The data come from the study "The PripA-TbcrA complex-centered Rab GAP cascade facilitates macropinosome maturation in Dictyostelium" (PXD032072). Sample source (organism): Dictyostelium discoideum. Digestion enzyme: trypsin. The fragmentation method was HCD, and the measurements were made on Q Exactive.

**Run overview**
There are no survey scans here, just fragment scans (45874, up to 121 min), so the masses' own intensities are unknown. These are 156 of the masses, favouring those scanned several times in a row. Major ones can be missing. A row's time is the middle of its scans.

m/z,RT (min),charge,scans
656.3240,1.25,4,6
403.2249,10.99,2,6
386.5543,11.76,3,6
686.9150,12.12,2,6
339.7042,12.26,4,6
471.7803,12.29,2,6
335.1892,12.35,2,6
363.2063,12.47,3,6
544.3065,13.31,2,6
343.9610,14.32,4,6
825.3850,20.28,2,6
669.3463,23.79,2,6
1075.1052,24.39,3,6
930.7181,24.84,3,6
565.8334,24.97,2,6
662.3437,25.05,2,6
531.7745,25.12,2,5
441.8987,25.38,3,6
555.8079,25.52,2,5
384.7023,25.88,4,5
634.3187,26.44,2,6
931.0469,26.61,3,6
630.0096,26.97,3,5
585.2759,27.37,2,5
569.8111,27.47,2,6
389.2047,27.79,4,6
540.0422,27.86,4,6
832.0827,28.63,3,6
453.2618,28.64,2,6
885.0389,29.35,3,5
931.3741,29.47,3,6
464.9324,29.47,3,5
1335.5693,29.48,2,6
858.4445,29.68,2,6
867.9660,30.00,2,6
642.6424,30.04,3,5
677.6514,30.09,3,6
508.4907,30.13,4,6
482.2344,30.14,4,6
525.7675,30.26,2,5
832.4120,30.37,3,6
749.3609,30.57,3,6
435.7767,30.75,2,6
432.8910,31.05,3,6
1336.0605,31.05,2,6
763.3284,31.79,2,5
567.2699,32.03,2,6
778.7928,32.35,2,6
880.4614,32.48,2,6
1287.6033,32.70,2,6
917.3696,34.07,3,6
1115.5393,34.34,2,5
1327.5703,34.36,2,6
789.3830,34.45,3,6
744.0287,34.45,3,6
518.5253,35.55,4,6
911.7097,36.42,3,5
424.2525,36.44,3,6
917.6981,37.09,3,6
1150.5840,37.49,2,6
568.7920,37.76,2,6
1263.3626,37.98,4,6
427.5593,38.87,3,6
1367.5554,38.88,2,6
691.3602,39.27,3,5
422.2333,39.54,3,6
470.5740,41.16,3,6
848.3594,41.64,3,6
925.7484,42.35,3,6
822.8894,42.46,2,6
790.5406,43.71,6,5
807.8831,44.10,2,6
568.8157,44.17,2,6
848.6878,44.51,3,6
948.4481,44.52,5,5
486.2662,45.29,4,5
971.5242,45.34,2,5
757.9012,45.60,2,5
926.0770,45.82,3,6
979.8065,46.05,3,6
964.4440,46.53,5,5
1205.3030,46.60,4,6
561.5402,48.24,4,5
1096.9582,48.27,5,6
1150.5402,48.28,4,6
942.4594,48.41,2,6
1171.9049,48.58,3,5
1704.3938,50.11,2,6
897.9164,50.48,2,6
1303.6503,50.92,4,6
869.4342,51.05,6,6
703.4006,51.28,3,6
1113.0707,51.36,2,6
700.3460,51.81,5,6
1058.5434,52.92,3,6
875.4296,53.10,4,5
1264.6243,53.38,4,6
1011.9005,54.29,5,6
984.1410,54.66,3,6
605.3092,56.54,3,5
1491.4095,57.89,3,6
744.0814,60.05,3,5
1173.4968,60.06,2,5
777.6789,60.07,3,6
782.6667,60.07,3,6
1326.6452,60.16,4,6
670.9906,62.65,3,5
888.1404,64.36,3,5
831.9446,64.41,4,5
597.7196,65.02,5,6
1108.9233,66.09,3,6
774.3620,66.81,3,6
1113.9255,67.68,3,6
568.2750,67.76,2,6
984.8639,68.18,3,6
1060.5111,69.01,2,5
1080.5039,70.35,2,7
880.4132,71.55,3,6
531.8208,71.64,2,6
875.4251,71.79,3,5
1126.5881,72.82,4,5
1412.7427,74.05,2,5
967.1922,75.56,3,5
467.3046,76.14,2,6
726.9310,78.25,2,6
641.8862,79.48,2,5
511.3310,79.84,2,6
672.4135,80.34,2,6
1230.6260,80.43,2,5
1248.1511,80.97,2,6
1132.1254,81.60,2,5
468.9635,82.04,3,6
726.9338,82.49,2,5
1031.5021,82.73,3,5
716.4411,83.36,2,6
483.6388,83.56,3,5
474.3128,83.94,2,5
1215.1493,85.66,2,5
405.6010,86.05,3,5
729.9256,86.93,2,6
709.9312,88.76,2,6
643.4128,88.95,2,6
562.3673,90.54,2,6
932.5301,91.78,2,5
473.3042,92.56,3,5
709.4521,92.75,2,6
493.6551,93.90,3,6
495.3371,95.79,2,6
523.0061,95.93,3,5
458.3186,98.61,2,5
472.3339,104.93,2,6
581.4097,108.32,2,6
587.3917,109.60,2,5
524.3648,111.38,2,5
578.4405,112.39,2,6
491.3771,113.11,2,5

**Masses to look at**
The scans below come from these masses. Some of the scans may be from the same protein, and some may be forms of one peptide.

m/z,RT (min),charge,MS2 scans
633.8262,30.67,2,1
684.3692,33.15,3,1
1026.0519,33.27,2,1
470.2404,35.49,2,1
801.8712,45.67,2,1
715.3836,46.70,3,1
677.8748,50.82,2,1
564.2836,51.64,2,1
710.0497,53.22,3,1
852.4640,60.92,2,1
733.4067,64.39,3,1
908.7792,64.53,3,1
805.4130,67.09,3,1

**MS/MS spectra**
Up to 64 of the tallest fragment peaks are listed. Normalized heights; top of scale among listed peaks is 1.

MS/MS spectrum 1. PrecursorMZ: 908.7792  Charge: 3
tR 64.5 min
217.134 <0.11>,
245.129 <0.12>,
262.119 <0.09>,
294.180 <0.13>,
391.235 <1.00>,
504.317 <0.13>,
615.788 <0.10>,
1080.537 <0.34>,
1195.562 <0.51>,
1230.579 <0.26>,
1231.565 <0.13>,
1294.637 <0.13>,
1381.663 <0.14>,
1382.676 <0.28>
Assignments: {"y_2 +FK": 294.180, "y_3 +P": 391.235, "y_4 +L": 504.317, "y_9": 1080.537, "y_10 +D": 1195.562, "y_11 +V": 1294.637, "y_12 +S": 1381.663, "b_3 +GGF": 262.119, "b_12": 1230.579, "b_12++": 615.788, "internal-PF-CO": 217.134, "internal-PF": 245.129}
Match: GGFGFNNLHSQALSVDGNEEFLPFK
Match confidence: good
Other possibilities: none

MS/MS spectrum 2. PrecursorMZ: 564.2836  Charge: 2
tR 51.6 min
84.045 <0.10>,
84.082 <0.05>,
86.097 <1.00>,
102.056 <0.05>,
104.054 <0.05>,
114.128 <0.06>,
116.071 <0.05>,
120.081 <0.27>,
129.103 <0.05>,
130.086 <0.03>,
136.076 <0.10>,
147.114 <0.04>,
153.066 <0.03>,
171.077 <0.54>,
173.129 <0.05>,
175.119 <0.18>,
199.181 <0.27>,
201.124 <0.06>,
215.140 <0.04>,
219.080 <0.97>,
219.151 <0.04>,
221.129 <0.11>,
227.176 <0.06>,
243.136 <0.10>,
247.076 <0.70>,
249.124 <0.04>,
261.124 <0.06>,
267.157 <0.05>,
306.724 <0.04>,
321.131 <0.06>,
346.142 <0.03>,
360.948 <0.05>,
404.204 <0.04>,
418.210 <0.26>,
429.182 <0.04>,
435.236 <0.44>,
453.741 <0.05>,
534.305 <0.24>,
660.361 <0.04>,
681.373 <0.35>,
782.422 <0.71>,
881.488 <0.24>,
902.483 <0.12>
Assignments: {"y_1 +R": 175.119, "y_3 +PY": 435.236, "y_4 +V": 534.305, "y_5 +F": 681.373, "y_6 +T": 782.422, "y_7 +V": 881.488, "b_2 +DM": 247.076, "b_3 +V": 346.142, "y_3-NH3": 418.210, "b_4-H2O": 429.182, "a_2": 219.080, "internal-VT-CO": 173.129, "internal-VT": 201.124, "internal-TF-CO": 221.129, "internal-TF": 249.124, "internal-PY": 261.124, "imm M": 104.054, "imm F": 120.081, "imm Y": 136.076}
Match: DMVTFVPYR
Match confidence: firm
Other possibilities: none

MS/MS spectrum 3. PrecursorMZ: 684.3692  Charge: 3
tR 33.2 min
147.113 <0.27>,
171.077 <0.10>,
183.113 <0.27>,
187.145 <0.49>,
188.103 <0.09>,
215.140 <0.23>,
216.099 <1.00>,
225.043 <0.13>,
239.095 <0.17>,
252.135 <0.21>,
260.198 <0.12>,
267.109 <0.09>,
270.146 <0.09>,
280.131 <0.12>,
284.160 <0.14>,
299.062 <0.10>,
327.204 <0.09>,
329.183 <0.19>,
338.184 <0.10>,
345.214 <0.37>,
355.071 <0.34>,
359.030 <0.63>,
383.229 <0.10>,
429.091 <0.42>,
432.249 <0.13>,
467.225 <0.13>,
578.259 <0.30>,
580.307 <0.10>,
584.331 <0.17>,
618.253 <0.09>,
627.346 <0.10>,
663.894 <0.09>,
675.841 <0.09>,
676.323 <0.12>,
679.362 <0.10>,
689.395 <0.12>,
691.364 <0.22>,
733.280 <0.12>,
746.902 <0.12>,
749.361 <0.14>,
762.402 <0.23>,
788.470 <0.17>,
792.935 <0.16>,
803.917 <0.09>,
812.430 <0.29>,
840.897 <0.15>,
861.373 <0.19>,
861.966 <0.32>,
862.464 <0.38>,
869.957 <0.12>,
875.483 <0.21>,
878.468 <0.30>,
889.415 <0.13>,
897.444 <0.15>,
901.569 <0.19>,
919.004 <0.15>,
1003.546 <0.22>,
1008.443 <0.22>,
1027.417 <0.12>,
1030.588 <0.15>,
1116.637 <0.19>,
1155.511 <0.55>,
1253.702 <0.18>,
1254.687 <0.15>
Assignments: {"y_1 +K": 147.113, "y_3 +PT": 345.214, "y_4 +S": 432.249, "y_7 +GTT": 691.364, "y_8 +A": 762.402, "y_9 +L": 875.483, "y_10 +Q": 1003.546, "y_11 +L": 1116.637, "y_12++ +H": 627.346, "y_15++ +NQQ": 812.430, "y_16++ +V": 861.966, "b_2 +TN": 216.099, "b_3 +I": 329.183, "y_3-H2O": 327.204, "y_14-NH3++": 746.902, "y_15-NH3++": 803.917, "a_2": 188.103, "y_16++ 13C": 862.464}
Match: TNIVNQQHLQLAGTTSPTK
Match confidence: firm
Other possibilities: none

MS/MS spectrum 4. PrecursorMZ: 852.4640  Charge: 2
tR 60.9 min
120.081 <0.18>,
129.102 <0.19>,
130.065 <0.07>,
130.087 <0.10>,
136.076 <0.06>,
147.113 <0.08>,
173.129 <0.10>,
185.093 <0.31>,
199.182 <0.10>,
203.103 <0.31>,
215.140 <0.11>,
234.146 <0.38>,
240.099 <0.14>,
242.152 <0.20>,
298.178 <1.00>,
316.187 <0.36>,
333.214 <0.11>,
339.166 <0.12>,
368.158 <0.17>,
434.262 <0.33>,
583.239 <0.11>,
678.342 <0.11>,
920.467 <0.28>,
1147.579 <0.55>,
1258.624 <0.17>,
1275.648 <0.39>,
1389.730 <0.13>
Assignments: {"y_1 +K": 147.113, "y_2 +S": 234.146, "y_3 +V": 333.214, "y_4 +T": 434.262, "y_8": 920.467, "y_10 +NL": 1147.579, "y_11 +Q": 1275.648, "b_2 +TT": 203.103, "b_3 +L": 316.187, "y_1-H2O": 129.102, "y_1-NH3": 130.087, "y_11-NH3": 1258.624, "b_2-H2O": 185.093, "b_3-H2O": 298.178, "internal-TL": 215.140, "internal-LQ": 242.152}
Match: TTLLQNLDELETVSK
Match confidence: firm
Other possibilities: none

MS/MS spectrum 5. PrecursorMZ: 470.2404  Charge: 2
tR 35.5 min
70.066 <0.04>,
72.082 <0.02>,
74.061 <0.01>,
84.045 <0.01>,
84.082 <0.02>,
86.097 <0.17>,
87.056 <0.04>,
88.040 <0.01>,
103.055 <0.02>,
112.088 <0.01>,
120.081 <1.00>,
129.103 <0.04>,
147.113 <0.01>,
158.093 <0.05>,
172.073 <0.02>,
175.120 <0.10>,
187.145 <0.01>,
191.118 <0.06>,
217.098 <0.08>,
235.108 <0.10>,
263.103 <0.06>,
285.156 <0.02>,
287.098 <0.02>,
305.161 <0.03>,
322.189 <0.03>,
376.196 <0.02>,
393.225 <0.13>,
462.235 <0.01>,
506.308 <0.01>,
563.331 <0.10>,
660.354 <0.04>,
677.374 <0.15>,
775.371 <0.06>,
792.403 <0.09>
Assignments: {"y_1 +R": 175.120, "y_2 +F": 322.189, "y_3 +A": 393.225, "y_4 +I": 506.308, "y_5 +G": 563.331, "y_6 +N": 677.374, "y_7 +D": 792.403, "b_2 +FD": 263.103, "y_1-NH3": 158.093, "y_2-NH3": 305.161, "y_3-NH3": 376.196, "y_6-NH3": 660.354, "y_7-NH3": 775.371, "a_2": 235.108, "internal-NG": 172.073, "internal-NGI": 285.156, "internal-DNG": 287.098, "imm L/I": 86.097, "imm N": 87.056, "imm D": 88.040, "imm R-NH3": 112.088, "imm F": 120.081}
Match: FDNGIAFR
Match confidence: firm
Other possibilities: none

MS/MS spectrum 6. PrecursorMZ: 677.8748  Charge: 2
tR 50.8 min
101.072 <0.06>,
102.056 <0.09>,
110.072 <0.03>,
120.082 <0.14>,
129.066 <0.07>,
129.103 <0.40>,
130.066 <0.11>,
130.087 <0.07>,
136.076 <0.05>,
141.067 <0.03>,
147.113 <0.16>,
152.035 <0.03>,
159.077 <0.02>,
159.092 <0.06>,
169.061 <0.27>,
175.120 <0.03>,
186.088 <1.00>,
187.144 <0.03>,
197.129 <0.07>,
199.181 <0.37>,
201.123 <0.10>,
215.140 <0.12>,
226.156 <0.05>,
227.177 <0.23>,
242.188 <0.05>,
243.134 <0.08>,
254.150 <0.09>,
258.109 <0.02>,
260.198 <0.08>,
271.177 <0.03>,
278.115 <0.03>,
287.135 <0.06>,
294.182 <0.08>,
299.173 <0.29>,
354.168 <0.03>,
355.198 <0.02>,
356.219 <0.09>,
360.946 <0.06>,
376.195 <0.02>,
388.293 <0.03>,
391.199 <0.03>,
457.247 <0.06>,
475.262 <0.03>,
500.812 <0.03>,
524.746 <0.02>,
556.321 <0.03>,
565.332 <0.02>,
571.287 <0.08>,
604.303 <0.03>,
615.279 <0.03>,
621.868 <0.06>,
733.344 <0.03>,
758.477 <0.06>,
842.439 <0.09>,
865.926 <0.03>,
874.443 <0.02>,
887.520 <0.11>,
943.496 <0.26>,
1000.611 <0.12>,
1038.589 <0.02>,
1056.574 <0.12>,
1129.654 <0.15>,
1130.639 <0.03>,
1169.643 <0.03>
Assignments: {"y_1 +K": 147.113, "y_2 +F": 294.182, "y_3 +Y": 457.247, "y_4 +N": 571.287, "y_7 +GTL": 842.439, "y_8 +T": 943.496, "y_9 +I": 1056.574, "y_10 +I": 1169.643, "b_2 +GQ": 186.088, "b_3 +I": 299.173, "y_1-H2O": 129.103, "y_1-NH3": 130.087, "b_2-NH3": 169.061, "a_3": 271.177, "internal-TG-H2O": 141.067, "internal-TG": 159.077, "internal-IT-CO": 187.144, "internal-IT-H2O": 197.129, "internal-IT": 215.140, "internal-NY": 278.115, "internal-LNY": 391.199, "imm Q": 101.072, "imm F": 120.082, "imm Y": 136.076}
Match: GQIITGTLNYFK
Match confidence: firm
Other possibilities: none
Probable second peptide in the scan: ILELEEQLKLK (2+), giving b_2 227.177, y_2 260.198, b_3 356.219, y_3 388.293, y_6 758.477, y_7 887.520, y_8 1000.611, y_9 1129.654

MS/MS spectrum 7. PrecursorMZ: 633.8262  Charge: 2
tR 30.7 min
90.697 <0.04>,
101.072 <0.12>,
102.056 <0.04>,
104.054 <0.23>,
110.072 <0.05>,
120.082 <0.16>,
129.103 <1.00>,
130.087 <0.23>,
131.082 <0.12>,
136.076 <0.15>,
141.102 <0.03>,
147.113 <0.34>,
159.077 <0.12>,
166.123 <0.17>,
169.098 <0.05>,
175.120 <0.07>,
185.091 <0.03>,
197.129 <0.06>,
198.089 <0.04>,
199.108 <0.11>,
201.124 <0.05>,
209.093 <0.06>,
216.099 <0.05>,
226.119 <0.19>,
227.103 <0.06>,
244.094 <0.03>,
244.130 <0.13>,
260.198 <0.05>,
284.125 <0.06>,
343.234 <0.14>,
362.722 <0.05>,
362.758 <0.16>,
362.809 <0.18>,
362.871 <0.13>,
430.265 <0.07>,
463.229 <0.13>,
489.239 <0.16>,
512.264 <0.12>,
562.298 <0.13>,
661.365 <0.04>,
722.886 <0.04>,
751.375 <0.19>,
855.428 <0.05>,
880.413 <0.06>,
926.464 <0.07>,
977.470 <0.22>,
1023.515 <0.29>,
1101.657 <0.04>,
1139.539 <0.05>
Assignments: {"y_1 +K": 147.113, "y_3 +PV": 343.234, "y_4 +S": 430.265, "y_7 +DFY": 855.428, "y_8 +A": 926.464, "y_9 +P": 1023.515, "y_9++": 512.264, "b_2 +KD": 244.130, "y_1-H2O": 129.103, "y_1-NH3": 130.087, "b_2-H2O": 226.119, "b_2-NH3": 227.103, "internal-DPA": 284.125, "imm F": 120.082, "imm Y": 136.076}
Match: KDPADFYSPVK
Match confidence: firm
Other possibilities: none

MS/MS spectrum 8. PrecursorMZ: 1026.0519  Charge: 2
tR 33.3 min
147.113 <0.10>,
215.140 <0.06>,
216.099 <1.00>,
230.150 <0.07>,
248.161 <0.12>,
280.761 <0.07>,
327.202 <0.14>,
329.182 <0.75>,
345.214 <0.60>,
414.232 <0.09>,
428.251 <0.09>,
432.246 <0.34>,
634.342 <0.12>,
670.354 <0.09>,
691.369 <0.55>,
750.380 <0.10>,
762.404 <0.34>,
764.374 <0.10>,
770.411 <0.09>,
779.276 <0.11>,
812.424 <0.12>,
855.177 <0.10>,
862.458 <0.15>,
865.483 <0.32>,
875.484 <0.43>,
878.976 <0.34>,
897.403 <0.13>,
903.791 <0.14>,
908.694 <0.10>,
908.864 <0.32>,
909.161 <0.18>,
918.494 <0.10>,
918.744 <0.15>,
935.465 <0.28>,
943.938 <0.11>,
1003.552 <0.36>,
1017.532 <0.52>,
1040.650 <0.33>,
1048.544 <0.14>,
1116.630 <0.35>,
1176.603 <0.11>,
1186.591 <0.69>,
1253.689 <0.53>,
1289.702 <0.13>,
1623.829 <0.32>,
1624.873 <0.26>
Same neutral mass as scan 3, in a different charge state and at about the same time. Recurring here: that scan's y_3, y_4, y_7, y_8, y_9, y_10, y_11 and y_15++.
Assignments: {"y_1 +K": 147.113, "y_2 +T": 248.161, "y_3 +P": 345.214, "y_4 +S": 432.246, "y_6 +TT": 634.342, "y_7 +G": 691.369, "y_8 +A": 762.404, "y_9 +L": 875.484, "y_10 +Q": 1003.552, "y_11 +L": 1116.630, "y_12 +H": 1253.689, "y_15 +NQQ": 1623.829, "y_15++": 812.424, "y_17++ +IV": 918.494, "b_2 +TN": 216.099, "b_3 +I": 329.182, "b_4 +V": 428.251, "b_6 +NQ": 670.354, "b_8 +QH": 935.465, "b_9 +L": 1048.544, "b_10 +Q": 1176.603, "b_11 +L": 1289.702, "y_2-H2O": 230.150, "y_3-H2O": 327.202, "y_4-H2O": 414.232, "precursor-NH3++": 1017.532}
Match: TNIVNQQHLQLAGTTSPTK
Match confidence: firm
Other possibilities: none

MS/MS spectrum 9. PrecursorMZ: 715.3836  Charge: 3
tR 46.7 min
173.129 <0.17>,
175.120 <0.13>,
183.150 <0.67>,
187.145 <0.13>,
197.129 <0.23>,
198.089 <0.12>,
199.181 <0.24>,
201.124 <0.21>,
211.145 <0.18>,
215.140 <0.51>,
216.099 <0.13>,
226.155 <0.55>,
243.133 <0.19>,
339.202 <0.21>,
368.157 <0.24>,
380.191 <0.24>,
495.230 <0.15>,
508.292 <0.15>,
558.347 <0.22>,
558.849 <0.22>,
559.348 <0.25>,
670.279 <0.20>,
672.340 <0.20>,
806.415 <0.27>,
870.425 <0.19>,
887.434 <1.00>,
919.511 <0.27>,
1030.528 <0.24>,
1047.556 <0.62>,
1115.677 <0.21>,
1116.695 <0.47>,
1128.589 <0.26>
Assignments: {"y_6": 806.415, "y_7 +I": 919.511, "y_8 +Q": 1047.556, "b_2 +LP": 211.145, "b_6": 672.340, "b_8 +SQ": 887.434, "y_8-NH3": 1030.528, "a_2": 183.150, "internal-QPI": 339.202}
Match: LPISM(ox)NSQPIQIQQQQFK
Match confidence: good
Other possibilities: none

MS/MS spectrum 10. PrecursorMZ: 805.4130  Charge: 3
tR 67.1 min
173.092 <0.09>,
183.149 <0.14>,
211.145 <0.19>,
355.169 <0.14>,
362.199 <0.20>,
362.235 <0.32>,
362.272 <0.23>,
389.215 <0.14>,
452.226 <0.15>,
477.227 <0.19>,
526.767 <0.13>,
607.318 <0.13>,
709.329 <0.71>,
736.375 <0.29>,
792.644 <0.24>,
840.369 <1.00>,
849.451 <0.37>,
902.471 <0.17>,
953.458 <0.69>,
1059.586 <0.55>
Assignments: {"y_4": 389.215, "y_6 +AF": 607.318, "y_7 +E": 736.375, "y_8 +L": 849.451, "y_10 +PI": 1059.586, "b_4": 452.226, "b_6 +EQ": 709.329, "b_6++": 355.169, "b_7 +M": 840.369, "b_8 +I": 953.458, "b_8++": 477.227, "b_9++ +V": 526.767, "internal-PI-CO": 183.149, "internal-PI": 211.145}
Match: HSQVEQMIVESSPILEAFGNAK
Match confidence: good
Other possibilities: none

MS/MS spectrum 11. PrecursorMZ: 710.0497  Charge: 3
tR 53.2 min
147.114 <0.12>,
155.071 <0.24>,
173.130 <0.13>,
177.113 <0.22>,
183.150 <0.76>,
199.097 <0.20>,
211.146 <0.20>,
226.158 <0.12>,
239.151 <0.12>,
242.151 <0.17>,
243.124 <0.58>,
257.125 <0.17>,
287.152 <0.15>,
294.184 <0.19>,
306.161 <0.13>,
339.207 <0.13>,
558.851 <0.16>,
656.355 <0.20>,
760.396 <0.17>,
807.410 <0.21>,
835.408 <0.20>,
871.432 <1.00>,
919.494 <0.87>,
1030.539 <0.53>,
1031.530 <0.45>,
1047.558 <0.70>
Relative to scan 9, the neutral mass is about 16.00 Da lighter. Shared peaks include scan 9's b_2, y_7 and y_8. Moved by the same mass: scan 9's b_8 to 871.432.
Assignments: {"y_1 +K": 147.114, "y_2 +F": 294.184, "y_7": 919.494, "y_8 +Q": 1047.558, "b_2 +LP": 211.146, "b_6": 656.355, "b_8 +SQ": 871.432, "y_8-NH3": 1030.539, "a_2": 183.150, "internal-IQ": 242.151, "internal-QQ": 257.125, "internal-QPI": 339.207}
Match: LPISMNSQPIQIQQQQFK
Match confidence: good
Other possibilities: none

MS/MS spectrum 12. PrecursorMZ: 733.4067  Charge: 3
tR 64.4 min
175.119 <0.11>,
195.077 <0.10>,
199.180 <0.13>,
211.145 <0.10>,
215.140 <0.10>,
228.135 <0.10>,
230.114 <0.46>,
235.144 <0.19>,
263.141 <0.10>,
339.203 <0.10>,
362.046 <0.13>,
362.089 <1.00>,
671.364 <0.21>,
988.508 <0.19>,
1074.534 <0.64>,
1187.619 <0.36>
Assignments: {"y_1 +R": 175.119, "y_9": 1074.534, "y_10 +L": 1187.619, "b_2 +TQ": 230.114, "internal-IN": 228.135, "internal-YV-CO": 235.144, "internal-YV": 263.141}
Match: TQLQSLINILSSTQPHYVR
Match confidence: good
Other possibilities: none

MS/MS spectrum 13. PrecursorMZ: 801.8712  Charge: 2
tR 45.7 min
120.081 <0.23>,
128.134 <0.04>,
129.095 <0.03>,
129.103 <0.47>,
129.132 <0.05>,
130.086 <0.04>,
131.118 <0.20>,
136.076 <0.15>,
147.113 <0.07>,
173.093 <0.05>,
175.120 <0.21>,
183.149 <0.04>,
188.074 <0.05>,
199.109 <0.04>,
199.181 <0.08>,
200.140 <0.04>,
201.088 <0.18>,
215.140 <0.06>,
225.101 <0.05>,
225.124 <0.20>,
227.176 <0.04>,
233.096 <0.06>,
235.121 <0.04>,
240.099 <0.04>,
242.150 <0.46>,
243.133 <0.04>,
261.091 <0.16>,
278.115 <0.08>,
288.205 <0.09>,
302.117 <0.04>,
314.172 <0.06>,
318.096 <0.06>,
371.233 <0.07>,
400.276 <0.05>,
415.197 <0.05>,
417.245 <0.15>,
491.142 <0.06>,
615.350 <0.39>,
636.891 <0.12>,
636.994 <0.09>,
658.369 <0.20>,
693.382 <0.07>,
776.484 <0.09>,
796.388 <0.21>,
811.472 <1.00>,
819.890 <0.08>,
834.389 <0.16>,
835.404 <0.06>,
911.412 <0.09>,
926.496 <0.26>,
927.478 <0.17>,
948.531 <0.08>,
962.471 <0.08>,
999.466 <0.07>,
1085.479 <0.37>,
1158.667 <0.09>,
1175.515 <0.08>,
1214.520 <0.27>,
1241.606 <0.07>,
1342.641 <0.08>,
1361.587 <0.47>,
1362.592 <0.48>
Assignments: {"y_1 +R": 175.120, "y_2 +I": 288.205, "y_3 +E": 417.245, "y_6 +YTD": 796.388, "y_7 +D": 911.412, "y_9 +SS": 1085.479, "y_10 +E": 1214.520, "y_11 +F": 1361.587, "b_2 +LQ": 242.150, "b_2-NH3": 225.124, "imm F": 120.081, "imm Y": 136.076, "y_11 13C": 1362.592}
Match: LQFESSDYTDEIR
Match confidence: firm
Other possibilities: none

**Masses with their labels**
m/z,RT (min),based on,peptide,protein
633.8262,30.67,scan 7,KDPADFYSPVK,myoI
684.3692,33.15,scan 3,TNIVNQQHLQLAGTTSPTK,PLK
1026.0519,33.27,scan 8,TNIVNQQHLQLAGTTSPTK,PLK
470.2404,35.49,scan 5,FDNGIAFR,PLK
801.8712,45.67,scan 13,LQFESSDYTDEIR,myoI
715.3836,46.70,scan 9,LPISM(ox)NSQPIQIQQQQFK,PLK
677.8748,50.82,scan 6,GQIITGTLNYFK,PLK
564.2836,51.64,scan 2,DMVTFVPYR,PLK
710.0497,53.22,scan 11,LPISMNSQPIQIQQQQFK,PLK
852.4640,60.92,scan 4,TTLLQNLDELETVSK,adprt3
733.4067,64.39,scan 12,TQLQSLINILSSTQPHYVR,myoI
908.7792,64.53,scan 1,GGFGFNNLHSQALSVDGNEEFLPFK,adprt3
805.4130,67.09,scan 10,HSQVEQMIVESSPILEAFGNAK,myoI

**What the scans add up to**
- Scans 1 and 4: 2 peptides of Poly [ADP-ribose] polymerase (adprt3, Q54E42). These scans cover residues 626-650 and 2293-2307 of its 2536 residues.
- Scans 2, 3, 5, 6, 8, 9 and 11: 5 peptides of Probable serine/threonine-protein kinase PLK (PLK, Q86HN7). These scans cover residues 10-27, 451-469, 833-840 and 862-882 of its 978 residues.
- Scans 7, 10, 12 and 13: 4 peptides of Myosin-I heavy chain (myoI, Q9U1M8). These scans cover residues 130-151, 563-581, 1196-1206 and 1460-1472 of its 2357 residues.